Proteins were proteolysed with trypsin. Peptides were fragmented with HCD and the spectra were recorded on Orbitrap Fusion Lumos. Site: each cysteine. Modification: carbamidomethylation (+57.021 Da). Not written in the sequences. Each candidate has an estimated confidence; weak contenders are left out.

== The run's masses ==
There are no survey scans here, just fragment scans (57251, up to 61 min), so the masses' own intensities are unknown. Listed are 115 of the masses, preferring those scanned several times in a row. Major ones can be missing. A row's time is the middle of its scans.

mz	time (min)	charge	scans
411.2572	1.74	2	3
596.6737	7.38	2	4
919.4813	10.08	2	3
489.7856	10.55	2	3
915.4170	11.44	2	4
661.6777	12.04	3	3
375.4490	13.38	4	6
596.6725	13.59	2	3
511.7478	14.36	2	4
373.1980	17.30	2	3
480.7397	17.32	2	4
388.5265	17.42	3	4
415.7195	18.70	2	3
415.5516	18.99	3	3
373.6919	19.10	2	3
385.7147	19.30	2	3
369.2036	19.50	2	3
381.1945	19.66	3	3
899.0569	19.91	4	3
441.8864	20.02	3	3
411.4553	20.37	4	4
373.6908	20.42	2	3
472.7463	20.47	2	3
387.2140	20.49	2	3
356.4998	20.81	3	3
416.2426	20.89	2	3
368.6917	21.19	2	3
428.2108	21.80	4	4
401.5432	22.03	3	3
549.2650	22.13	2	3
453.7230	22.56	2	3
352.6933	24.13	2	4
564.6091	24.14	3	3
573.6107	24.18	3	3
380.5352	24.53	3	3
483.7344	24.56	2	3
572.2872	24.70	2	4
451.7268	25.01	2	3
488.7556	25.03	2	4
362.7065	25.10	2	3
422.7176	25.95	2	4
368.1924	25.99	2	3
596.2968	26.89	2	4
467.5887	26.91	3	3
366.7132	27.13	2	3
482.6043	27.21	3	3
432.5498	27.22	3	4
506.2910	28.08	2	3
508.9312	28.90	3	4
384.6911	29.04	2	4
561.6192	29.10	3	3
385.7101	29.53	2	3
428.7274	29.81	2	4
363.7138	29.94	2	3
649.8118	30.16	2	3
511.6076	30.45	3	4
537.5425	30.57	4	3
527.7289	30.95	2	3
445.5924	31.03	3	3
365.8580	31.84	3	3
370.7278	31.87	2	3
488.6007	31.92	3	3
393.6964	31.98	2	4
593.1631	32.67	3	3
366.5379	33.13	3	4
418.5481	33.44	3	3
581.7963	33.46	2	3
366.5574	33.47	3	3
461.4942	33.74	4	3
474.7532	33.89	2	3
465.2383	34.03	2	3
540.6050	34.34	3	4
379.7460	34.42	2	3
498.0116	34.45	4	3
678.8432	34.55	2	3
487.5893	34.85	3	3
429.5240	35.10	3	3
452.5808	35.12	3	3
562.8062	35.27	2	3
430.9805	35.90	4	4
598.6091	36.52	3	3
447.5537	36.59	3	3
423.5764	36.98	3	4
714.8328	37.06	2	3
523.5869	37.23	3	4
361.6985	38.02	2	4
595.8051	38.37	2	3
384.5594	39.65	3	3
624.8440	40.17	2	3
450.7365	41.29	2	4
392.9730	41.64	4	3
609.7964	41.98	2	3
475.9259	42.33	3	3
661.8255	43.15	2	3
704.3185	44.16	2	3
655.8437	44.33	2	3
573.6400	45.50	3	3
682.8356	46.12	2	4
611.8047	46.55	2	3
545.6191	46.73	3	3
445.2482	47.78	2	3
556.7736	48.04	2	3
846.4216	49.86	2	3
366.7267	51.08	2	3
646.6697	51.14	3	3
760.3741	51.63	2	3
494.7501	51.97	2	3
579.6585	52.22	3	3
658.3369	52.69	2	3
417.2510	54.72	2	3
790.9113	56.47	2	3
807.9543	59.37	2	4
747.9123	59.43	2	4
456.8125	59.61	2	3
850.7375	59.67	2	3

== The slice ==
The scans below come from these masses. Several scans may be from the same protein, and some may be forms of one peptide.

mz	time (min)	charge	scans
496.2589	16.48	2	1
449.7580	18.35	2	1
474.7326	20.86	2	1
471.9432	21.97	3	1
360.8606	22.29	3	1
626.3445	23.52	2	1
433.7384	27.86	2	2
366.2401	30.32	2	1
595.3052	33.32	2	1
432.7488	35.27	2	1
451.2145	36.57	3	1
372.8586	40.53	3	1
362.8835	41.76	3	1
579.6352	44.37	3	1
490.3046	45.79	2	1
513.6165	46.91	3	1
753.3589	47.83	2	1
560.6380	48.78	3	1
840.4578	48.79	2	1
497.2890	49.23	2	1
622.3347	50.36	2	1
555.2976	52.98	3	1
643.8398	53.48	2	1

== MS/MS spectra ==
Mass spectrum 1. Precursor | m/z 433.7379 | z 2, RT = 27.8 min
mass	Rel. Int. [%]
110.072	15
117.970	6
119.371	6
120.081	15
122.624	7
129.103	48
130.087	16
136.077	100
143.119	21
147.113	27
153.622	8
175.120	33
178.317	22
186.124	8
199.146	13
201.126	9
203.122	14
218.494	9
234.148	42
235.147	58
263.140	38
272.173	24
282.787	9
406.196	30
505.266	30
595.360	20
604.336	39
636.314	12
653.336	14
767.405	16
ID: VYVVGDSK [high, 99%]
Interpreted peaks: y1-H2O (129.103), y1-NH3 (130.087), imm(Y) (136.077), y1 (147.113), int(VV) (199.146), y2 (234.148), a2 (235.147), b2 (263.140), y4 (406.196), y5 (505.266), y6 (604.336), y7 (767.405)

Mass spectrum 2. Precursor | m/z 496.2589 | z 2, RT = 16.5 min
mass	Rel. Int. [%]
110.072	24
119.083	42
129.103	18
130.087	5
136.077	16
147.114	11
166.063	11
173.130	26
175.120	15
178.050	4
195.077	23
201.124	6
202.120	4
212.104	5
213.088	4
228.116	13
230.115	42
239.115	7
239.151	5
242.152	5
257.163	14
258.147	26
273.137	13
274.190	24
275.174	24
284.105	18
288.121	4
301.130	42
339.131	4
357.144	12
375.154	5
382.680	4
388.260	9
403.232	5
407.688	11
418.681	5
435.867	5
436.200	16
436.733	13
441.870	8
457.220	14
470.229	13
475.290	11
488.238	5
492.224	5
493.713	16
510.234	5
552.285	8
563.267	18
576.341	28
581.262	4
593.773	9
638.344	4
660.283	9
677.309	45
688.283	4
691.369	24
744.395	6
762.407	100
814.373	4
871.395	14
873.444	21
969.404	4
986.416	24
ID: TQADTSIQK [high, 99%]
Interpreted peaks: y1-H2O (129.103), y1-NH3 (130.087), y1 (147.114), a2 (202.120), b2-H2O (212.104), b2-NH3 (213.088), b2 (230.115), y2-H2O (257.163), y2-NH3 (258.147), y2 (275.174), int(ADT) (288.121), int(ADTS) (375.154), y3 (388.260), y8-H2O^2 (436.733), y4 (475.290), y5 (576.341), y6 (691.369), y7-H2O (744.395), y7 (762.407), y8-NH3 (873.444)

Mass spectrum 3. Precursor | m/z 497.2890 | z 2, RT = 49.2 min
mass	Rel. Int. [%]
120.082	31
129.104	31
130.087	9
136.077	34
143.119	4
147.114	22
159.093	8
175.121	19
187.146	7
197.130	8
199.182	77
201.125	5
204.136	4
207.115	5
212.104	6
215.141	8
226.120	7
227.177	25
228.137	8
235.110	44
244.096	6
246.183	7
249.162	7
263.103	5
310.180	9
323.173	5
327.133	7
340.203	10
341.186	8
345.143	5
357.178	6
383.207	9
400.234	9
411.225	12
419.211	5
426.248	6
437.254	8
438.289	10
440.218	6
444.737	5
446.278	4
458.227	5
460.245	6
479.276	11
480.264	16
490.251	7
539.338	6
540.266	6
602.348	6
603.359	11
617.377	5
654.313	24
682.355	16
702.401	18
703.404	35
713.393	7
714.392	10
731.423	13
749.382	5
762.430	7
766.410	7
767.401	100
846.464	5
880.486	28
ID: LLLNETYK [high, 99%]
Interpreted peaks: y1-H2O (129.104), y1-NH3 (130.087), imm(Y) (136.077), y1 (147.114), a2 (199.182), b2 (227.177), int(LN) (228.137), int(NE) (244.096), y2 (310.180), int(NET-H2O) (327.133), int(NET) (345.143), int(LNE) (357.178), y3 (411.225), int(LNET) (458.227), y4 (540.266), y5 (654.313), y6-H2O (749.382), y6 (767.401), y7 (880.486)

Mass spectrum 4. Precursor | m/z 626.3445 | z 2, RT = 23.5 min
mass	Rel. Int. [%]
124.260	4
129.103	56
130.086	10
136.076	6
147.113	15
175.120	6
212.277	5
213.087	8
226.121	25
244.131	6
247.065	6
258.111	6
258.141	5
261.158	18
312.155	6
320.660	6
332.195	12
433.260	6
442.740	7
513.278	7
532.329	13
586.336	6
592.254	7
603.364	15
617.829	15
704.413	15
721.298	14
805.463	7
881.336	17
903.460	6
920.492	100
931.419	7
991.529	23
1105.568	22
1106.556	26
ID: RYIVATTDANK [high, 99%]
Interpreted peaks: y1-H2O (129.103), y1-NH3 (130.086), imm(Y) (136.076), y1 (147.113), y2-NH3 (244.131), y2 (261.158), y3 (332.195), b3 (433.260), b4 (532.329), b5-NH3 (586.336), b5 (603.364), precursor-NH3^2 (617.829), b6 (704.413), b7 (805.463), b8-NH3 (903.460), b8 (920.492), b9 (991.529), b10 (1105.568)

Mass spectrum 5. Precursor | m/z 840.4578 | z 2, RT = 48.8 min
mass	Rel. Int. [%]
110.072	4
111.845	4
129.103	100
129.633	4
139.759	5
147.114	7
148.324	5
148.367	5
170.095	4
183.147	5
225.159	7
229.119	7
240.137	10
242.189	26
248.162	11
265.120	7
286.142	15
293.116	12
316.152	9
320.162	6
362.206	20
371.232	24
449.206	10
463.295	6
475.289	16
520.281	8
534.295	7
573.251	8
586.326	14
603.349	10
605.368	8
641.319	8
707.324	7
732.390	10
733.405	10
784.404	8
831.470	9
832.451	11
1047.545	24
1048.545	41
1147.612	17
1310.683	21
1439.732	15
ID: LKEYVSEVEQINTK [high, 99%]
Interpreted peaks: y1-H2O (129.103), y1 (147.114), b2-NH3 (225.159), b2 (242.189), y2 (248.162), int(VSE) (316.152), y3 (362.206), b3 (371.232), y4 (475.289), int(KEYV) (520.281), b4 (534.295), y5-NH3 (586.326), y5 (603.349), y6 (732.390), y7 (831.470), y9 (1047.545)

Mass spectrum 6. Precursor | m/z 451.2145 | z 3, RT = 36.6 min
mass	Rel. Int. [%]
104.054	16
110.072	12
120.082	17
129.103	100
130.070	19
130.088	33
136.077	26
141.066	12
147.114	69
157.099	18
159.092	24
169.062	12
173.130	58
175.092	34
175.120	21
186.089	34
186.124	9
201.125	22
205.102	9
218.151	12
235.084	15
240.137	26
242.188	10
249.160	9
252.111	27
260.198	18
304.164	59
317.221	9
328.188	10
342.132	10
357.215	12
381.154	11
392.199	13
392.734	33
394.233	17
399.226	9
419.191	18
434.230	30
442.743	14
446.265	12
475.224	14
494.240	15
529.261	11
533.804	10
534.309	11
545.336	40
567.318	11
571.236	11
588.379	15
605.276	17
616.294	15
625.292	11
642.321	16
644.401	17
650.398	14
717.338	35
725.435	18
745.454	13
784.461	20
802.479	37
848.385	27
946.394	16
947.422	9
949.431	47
ID: MASITMTSHNMK [high, 99%]
Interpreted peaks: imm(M) (104.054), imm(H) (110.072), y1-H2O (129.103), y1-NH3 (130.088), y1 (147.114), a2 (175.092), y3 (392.199), y8^2 (475.224), y4 (529.261), y5 (616.294), y6 (717.338), y7 (848.385), y8 (949.431)

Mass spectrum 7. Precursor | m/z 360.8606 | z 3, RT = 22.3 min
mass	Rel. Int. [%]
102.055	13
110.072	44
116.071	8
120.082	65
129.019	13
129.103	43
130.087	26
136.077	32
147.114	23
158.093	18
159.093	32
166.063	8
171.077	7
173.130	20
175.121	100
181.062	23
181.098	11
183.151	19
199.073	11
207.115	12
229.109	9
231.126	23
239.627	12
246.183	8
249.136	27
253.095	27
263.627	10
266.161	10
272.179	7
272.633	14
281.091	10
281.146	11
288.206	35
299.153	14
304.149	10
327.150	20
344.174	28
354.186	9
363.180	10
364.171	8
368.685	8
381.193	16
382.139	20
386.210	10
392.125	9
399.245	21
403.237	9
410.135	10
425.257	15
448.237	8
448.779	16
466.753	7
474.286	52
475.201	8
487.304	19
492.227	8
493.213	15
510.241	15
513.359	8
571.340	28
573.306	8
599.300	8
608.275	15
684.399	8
ID: KHDEPIWR [high, 99%]
Interpreted peaks: imm(E) (102.055), imm(H) (110.072), y1-NH3 (158.093), imm(W) (159.093), y1 (175.121), b2-NH3 (249.136), b2 (266.161), b5^2 (304.149), y2-NH3 (344.174), b3-H2O (363.180), b3-NH3 (364.171), b3 (381.193), int(HDE) (382.139), y3 (474.286), b4-H2O (492.227), b4-NH3 (493.213), b4 (510.241), y4 (571.340)

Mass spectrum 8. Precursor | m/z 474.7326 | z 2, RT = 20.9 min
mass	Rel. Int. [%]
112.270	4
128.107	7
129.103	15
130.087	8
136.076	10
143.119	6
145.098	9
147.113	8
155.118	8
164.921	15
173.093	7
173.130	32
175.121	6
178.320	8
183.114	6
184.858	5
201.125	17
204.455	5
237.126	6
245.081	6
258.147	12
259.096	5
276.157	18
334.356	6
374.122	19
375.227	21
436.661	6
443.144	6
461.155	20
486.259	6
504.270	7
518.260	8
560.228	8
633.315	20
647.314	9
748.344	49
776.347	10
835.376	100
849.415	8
ID: LSDEEVEK [high, 99%]
Interpreted peaks: y1-H2O (129.103), y1-NH3 (130.087), y1 (147.113), a2 (173.130), b2-H2O (183.114), b2 (201.125), int(DE) (245.081), y2-H2O (258.147), int(EE) (259.096), y2 (276.157), int(DEE) (374.122), y3 (375.227), int(SDEE) (461.155), y4-H2O (486.259), y4 (504.270), y5 (633.315), y6 (748.344), y7 (835.376)

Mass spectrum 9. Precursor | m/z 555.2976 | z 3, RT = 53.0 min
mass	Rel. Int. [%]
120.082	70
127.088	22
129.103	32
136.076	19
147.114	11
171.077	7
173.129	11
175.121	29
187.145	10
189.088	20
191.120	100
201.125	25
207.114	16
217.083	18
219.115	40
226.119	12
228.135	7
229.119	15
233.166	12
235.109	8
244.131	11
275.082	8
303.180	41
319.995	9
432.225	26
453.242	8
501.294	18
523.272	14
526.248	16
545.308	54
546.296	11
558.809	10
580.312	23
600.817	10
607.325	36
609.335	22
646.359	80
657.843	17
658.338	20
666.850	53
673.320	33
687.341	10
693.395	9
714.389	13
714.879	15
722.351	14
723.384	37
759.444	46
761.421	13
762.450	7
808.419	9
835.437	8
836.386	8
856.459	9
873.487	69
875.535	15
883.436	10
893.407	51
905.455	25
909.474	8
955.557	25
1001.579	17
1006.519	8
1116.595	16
ID: AFIDTDKNLTLEQR [high, 99%]
Interpreted peaks: imm(F) (120.082), y1 (175.121), int(DT-CO) (189.088), a2 (191.120), int(ID-CO) (201.125), int(DT) (217.083), b2 (219.115), int(NL) (228.135), int(ID) (229.119), int(DK) (244.131), y2 (303.180), y3 (432.225), y8^2 (501.294), y4 (545.308), y9^2 (558.809), y10-NH3^2 (600.817), y10^2 (609.335), y5 (646.359), y11-H2O^2 (657.843), y11-NH3^2 (658.338), y11^2 (666.850), y12-H2O^2 (714.389), y12-NH3^2 (714.879), y12^2 (723.384), y6 (759.444), y7-NH3 (856.459), y7 (873.487), b8 (905.455), y8 (1001.579)

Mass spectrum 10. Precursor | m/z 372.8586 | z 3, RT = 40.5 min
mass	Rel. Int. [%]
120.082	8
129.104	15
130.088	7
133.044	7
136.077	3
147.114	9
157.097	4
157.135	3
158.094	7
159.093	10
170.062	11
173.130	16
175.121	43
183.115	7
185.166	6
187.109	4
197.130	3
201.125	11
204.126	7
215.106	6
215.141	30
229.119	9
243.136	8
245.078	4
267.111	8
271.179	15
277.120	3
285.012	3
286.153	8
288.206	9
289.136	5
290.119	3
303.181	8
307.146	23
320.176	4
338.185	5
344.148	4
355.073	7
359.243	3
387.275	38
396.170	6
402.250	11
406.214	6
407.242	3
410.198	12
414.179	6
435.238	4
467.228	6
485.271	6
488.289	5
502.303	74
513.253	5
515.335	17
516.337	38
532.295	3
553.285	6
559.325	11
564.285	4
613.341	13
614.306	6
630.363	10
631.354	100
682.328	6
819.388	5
ID: PSIHEFVCK [fairly high, 90%]
Interpreted peaks: imm(F) (120.082), y1-H2O (129.104), y1-NH3 (130.088), imm(C(cam)) (133.044), y1 (147.114), a2 (157.097), y2-H2O (289.136), y2-NH3 (290.119), y2 (307.146), y3 (406.214), a4 (407.242), y6^2 (410.198), b4 (435.238), y4 (553.285), b5 (564.285), y5 (682.328), y6 (819.388)

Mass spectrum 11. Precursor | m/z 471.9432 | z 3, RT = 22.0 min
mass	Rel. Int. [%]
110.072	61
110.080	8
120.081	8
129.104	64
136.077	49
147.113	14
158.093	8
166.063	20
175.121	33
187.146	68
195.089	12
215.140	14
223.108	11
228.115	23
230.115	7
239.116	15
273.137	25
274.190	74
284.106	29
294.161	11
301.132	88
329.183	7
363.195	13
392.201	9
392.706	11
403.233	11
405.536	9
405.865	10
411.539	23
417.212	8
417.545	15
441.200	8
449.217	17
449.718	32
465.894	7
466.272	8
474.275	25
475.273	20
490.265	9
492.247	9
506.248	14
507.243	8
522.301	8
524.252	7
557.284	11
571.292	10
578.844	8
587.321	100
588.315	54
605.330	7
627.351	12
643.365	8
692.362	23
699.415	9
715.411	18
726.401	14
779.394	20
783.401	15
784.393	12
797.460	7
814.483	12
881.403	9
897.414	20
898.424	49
ID: KEITQVKPSEVR [high, 99%]
Interpreted peaks: y1-NH3 (158.093), y1 (175.121), y2 (274.190), y5^2 (294.161), int(TQV) (329.183), y3 (403.233), precursor-NH3^3 (466.272), y4 (490.265), y9^2 (522.301), y10^2 (578.844), y5 (587.321), y11^2 (643.365), b6 (699.415), y6 (715.411), y7-NH3 (797.460), y7 (814.483)

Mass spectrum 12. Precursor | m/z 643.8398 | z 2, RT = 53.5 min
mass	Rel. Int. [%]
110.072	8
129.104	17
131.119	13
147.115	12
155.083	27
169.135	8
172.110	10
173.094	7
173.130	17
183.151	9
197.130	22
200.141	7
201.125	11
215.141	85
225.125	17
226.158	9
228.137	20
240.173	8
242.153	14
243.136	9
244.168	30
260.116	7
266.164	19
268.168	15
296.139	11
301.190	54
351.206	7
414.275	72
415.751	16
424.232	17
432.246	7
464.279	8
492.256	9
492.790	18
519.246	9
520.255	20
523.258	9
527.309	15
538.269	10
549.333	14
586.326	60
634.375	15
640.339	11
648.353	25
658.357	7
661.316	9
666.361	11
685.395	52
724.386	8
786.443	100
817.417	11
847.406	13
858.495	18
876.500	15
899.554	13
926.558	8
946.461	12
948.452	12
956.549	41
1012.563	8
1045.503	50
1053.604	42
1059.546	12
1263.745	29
ID: LNLQ[Deamidated]NAINEEK [medium, 70%]
Interpreted peaks: y1-H2O (129.104), y1 (147.115), a2 (200.141), b2 (228.137), y4 (519.246), y7 (817.417), y8 (946.461), y9 (1059.546)

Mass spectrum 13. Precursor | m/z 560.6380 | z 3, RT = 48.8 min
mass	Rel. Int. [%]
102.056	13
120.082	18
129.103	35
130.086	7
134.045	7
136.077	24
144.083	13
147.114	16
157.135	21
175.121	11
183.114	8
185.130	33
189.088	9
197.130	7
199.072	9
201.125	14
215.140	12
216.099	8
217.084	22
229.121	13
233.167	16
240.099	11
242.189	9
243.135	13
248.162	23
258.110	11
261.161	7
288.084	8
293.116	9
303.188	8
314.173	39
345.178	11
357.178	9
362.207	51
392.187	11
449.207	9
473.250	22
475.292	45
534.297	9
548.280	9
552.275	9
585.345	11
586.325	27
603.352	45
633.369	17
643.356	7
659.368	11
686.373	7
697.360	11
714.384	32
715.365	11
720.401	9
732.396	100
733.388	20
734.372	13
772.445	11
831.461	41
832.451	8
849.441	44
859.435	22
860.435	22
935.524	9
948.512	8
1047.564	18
Same neutral mass as scan 5, in a different charge state and at about the same time. Shared peaks include scan 5's b4, y1, y2, y3, y4, y5, y6 and y7.
ID: LKEYVSEVEQINTK [high, 99%]
Interpreted peaks: imm(E) (102.056), y1-H2O (129.103), y1-NH3 (130.086), imm(Y) (136.077), y1 (147.114), int(SE-CO) (189.088), int(SE-H2O) (199.072), int(EV-CO) (201.125), int(NT) (216.099), int(SE) (217.084), int(EV) (229.121), int(EQ-H2O) (240.099), b2 (242.189), y2 (248.162), int(EQ) (258.110), int(EY) (293.116), y3-NH3 (345.178), int(VEQ) (357.178), y3 (362.207), int(EYV) (392.187), y4 (475.292), b4 (534.297), y5-H2O (585.345), y5-NH3 (586.325), y5 (603.352), b5 (633.369), y6-H2O (714.384), y6-NH3 (715.365), b6 (720.401), y6 (732.396), y7 (831.461), b7 (849.441), b8 (948.512)

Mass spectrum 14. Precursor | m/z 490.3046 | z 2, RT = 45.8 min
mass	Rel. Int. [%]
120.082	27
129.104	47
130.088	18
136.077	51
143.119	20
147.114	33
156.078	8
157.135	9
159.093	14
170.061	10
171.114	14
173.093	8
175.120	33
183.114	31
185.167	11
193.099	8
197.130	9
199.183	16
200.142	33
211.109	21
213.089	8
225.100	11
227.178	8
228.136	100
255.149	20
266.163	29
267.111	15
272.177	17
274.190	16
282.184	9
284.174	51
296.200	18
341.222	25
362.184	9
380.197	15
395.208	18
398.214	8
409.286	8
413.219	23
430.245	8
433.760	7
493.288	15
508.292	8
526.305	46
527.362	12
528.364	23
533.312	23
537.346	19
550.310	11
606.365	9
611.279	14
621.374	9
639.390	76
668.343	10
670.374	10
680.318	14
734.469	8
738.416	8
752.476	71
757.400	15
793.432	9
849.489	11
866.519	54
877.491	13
ID: INILLEHK [high, 99%]
Interpreted peaks: y1-H2O (129.104), y1-NH3 (130.088), y1 (147.114), int(IL-CO) (199.183), a2 (200.142), b2-NH3 (211.109), int(IL) (227.178), b2 (228.136), y2-H2O (266.163), int(EH) (267.111), y2 (284.174), b3 (341.222), int(LEH-H2O) (362.184), int(LEH) (380.197), y3-H2O (395.208), y3 (413.219), y7^2 (433.760), y4-H2O (508.292), y4 (526.305), y5-H2O (621.374), y5 (639.390), y6-H2O (734.469), y6 (752.476), y7-NH3 (849.489), y7 (866.519)

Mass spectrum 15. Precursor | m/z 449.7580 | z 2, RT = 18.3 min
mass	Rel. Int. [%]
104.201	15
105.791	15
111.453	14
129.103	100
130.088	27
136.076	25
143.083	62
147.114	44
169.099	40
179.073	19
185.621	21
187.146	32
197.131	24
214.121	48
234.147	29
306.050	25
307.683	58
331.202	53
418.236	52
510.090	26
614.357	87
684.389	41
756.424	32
ID: AAAAPVSPSK [high, 99%]
Interpreted peaks: y1-H2O (129.103), y1-NH3 (130.088), b2 (143.083), y1 (147.114), int(AP) (169.099), int(PV) (197.131), b3 (214.121), y2 (234.147), y6^2 (307.683), y3 (331.202), y4 (418.236), y6 (614.357)

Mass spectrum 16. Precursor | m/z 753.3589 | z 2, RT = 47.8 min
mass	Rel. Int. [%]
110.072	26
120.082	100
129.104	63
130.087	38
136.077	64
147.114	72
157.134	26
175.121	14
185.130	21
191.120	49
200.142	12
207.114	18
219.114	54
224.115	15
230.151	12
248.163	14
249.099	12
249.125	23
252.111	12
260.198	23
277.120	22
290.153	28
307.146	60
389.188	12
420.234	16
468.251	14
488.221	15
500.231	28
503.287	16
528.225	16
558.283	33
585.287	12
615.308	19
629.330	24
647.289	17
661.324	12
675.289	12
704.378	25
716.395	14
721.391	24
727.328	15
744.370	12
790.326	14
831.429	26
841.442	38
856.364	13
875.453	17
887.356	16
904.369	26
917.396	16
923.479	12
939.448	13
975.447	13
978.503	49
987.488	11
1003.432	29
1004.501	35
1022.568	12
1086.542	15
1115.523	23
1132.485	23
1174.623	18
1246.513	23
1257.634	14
ID: FENHFDNVENLK [high, 99%]
Interpreted peaks: imm(H) (110.072), imm(F) (120.082), y1-H2O (129.104), y1-NH3 (130.087), y1 (147.114), a2 (249.125), y2 (260.198), b2 (277.120), a4 (500.231), y4 (503.287), b4 (528.225), y9^2 (558.283), y10^2 (615.308), b5 (675.289), y6 (716.395), precursor-H2O^2 (744.370), b6 (790.326), y7 (831.429), b7-NH3 (887.356), b7 (904.369), a8 (975.447), y8 (978.503), b8 (1003.432), b9 (1132.485), b10 (1246.513)

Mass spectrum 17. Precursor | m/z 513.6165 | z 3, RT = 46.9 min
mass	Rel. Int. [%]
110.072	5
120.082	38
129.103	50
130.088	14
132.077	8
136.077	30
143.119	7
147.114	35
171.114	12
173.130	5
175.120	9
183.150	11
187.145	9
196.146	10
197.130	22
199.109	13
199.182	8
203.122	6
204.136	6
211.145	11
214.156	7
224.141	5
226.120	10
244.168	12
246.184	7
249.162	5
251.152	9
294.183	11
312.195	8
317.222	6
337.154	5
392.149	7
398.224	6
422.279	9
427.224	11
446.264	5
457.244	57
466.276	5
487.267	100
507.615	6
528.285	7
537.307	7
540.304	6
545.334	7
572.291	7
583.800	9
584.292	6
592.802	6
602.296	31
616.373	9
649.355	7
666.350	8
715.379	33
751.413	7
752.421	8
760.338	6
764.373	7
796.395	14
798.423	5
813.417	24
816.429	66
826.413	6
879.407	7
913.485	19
ID: QLLENKFEDFKK [high, 99%]
Interpreted peaks: imm(F) (120.082), y1-H2O (129.103), y1-NH3 (130.088), y1 (147.114), a2 (214.156), b2-H2O (224.141), int(FED) (392.149), y3 (422.279), b4-H2O (466.276), precursor-H2O^3 (507.615), y8^2 (528.285), y4 (537.307), y9-H2O^2 (583.800), y9-NH3^2 (584.292), y9^2 (592.802), y10^2 (649.355), y5 (666.350), y6-NH3 (796.395), y6 (813.417)
Looks chimeric with: LPTIDPNTR (2+), giving y1 (175.120), b2 (211.145), b3 (312.195), y4 (487.267), b5 (540.304), y5 (602.296), y6 (715.379), y7 (816.429), y8 (913.485)

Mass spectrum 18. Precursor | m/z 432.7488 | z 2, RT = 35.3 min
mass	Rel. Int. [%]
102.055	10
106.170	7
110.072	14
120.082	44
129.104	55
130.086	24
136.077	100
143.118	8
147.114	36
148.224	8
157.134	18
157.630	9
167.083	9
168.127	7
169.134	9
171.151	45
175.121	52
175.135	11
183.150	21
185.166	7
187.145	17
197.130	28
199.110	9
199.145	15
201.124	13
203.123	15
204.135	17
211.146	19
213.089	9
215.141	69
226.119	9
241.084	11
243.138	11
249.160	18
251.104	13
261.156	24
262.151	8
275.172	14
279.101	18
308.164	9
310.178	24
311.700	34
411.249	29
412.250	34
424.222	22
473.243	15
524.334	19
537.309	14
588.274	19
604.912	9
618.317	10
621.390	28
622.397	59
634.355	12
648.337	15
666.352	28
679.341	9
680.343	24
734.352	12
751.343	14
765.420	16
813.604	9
ID: VVELYNK [high, 99%]
Interpreted peaks: imm(E) (102.055), y1-H2O (129.104), y1-NH3 (130.086), imm(Y) (136.077), y1 (147.114), a2 (171.151), b2 (199.145), y2 (261.156), b3-H2O (310.178), y3 (424.222), y4 (537.309), y5-H2O (648.337), y5 (666.352), y6 (765.420)

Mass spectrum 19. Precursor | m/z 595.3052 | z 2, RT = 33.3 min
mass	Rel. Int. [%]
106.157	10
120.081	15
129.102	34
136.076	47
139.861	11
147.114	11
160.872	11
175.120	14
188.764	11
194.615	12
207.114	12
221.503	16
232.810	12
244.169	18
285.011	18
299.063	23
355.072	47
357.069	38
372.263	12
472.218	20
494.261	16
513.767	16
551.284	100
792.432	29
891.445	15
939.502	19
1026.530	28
ID: YSFYEQKPK [high, 99%]
Interpreted peaks: imm(F) (120.081), y1-H2O (129.102), imm(Y) (136.076), y1 (147.114), y2 (244.169), y3 (372.263), y8^2 (513.767), y6 (792.432), y7 (939.502), y8 (1026.530)

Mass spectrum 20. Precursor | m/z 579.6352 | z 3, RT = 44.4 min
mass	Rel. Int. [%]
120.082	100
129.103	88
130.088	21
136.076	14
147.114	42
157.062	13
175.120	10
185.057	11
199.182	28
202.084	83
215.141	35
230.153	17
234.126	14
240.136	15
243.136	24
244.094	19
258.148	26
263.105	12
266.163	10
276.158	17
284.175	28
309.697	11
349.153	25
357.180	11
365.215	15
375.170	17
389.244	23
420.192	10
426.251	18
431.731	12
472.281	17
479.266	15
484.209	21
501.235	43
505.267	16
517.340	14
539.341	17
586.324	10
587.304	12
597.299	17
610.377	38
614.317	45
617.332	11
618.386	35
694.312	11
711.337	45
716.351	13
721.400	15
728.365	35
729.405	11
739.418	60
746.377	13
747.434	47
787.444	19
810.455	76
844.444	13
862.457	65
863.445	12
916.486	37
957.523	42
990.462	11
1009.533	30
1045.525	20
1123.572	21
ID: KENELNFDETKLEK [high, 99%]
Interpreted peaks: imm(F) (120.082), y1-H2O (129.103), y1-NH3 (130.088), y1 (147.114), int(EL-CO) (215.141), a2 (230.153), b2-H2O (240.136), int(EL) (243.136), int(EN) (244.094), b2 (258.148), int(FD) (263.105), y2 (276.158), y5^2 (309.697), int(NEL) (357.180), y6-H2O^2 (365.215), y3 (389.244), y7^2 (431.731), int(ETKL) (472.281), b4-NH3 (484.209), b4 (501.235), y8^2 (505.267), y4 (517.340), a5 (586.324), b5-NH3 (597.299), b5 (614.317), y5 (618.386), b6-NH3 (711.337), b6 (728.365), y6 (747.434), y7-H2O (844.444), y7 (862.457), b8 (990.462), y8 (1009.533), y9 (1123.572)

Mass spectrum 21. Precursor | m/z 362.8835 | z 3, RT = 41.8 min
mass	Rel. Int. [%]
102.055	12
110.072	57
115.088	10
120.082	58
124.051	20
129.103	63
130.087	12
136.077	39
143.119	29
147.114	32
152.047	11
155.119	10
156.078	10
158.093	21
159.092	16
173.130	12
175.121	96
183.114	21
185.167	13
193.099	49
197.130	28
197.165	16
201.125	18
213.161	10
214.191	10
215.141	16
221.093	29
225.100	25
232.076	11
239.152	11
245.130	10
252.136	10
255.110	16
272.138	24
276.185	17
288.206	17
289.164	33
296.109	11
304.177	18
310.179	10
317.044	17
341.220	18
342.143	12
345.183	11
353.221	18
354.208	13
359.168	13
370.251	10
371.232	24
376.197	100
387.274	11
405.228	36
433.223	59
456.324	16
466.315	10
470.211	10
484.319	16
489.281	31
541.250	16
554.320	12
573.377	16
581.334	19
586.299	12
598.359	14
ID: KIEINLSNR [high, 99%]
Interpreted peaks: imm(E) (102.055), y1-NH3 (158.093), y1 (175.121), a2 (214.191), y2-NH3 (272.138), y2 (289.164), int(INL) (341.220), b3-H2O (353.221), b3-NH3 (354.208), y3-NH3 (359.168), b3 (371.232), y3 (376.197), a4 (456.324), b4 (484.319), y4 (489.281), b5-NH3 (581.334), y5-NH3 (586.299), b5 (598.359)

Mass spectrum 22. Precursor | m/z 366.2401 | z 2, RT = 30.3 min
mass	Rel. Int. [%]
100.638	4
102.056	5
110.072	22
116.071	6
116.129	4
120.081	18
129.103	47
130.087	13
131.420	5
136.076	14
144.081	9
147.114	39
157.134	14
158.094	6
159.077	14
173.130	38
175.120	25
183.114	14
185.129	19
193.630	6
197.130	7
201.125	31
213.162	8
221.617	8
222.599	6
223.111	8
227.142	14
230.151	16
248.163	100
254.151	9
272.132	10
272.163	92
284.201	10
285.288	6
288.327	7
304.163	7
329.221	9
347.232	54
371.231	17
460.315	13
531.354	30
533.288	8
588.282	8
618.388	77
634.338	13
ID: ISAIVTK [high, 98%]
Interpreted peaks: y1-H2O (129.103), y1-NH3 (130.087), y1 (147.114), int(AI-CO) (157.134), int(SA) (159.077), a2 (173.130), b2-H2O (183.114), int(AI) (185.129), b2 (201.125), int(IV) (213.162), y2-H2O (230.151), y2 (248.163), b3-H2O (254.151), b3 (272.163), int(AIV) (284.201), y3-H2O (329.221), y3 (347.232), int(SAIV) (371.231), y4 (460.315), y5 (531.354), y6 (618.388)

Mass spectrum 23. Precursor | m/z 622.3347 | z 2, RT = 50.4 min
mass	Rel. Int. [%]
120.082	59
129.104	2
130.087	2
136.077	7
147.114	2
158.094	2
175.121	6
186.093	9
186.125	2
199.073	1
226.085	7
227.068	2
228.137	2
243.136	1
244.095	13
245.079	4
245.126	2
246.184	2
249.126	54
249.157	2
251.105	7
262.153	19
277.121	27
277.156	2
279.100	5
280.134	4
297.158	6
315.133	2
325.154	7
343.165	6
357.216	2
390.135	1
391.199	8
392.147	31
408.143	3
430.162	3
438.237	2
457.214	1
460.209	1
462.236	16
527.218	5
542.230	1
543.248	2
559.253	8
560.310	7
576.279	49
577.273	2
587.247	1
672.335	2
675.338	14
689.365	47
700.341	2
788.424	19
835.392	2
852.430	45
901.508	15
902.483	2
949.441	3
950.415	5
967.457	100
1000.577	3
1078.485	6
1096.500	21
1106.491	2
ID: Q[Deamidated]NVLLDGQEVK [low, 45%]; or QN[Deamidated]VLLDGQEVK [low, 40%]
The site of the modification is ambiguous.
Interpreted peaks, taking the likeliest candidate: y1-H2O (129.104), y1-NH3 (130.087), y1 (147.114), b2-H2O (226.085), b2-NH3 (227.068), b2 (244.095), y2 (246.184), b3-H2O (325.154), b3 (343.165), y3-H2O (357.216), b4-H2O (438.237), y5 (560.310), y6 (675.338), y7 (788.424), y8 (901.508), y9 (1000.577)

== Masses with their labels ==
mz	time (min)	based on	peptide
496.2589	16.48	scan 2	TQADTSIQK
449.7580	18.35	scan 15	AAAAPVSPSK
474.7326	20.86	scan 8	LSDEEVEK
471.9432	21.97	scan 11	KEITQVKPSEVR
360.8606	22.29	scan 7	KHDEPIWR
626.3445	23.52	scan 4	RYIVATTDANK
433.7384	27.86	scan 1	VYVVGDSK
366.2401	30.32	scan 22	ISAIVTK
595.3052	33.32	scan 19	YSFYEQKPK
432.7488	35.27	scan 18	VVELYNK
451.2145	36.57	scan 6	MASITMTSHNMK
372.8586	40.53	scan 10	PSIHEFVCK
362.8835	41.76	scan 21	KIEINLSNR
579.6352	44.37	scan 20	KENELNFDETKLEK
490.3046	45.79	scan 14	INILLEHK
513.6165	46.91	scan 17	QLLENKFEDFKK
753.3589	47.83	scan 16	FENHFDNVENLK
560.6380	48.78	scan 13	LKEYVSEVEQINTK
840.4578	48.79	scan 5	LKEYVSEVEQINTK
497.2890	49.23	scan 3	LLLNETYK
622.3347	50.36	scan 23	Q[Deamidated]NVLLDGQEVK (site uncertain)
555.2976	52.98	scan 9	AFIDTDKNLTLEQR
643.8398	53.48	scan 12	LNLQ[Deamidated]NAINEEK (uncertain)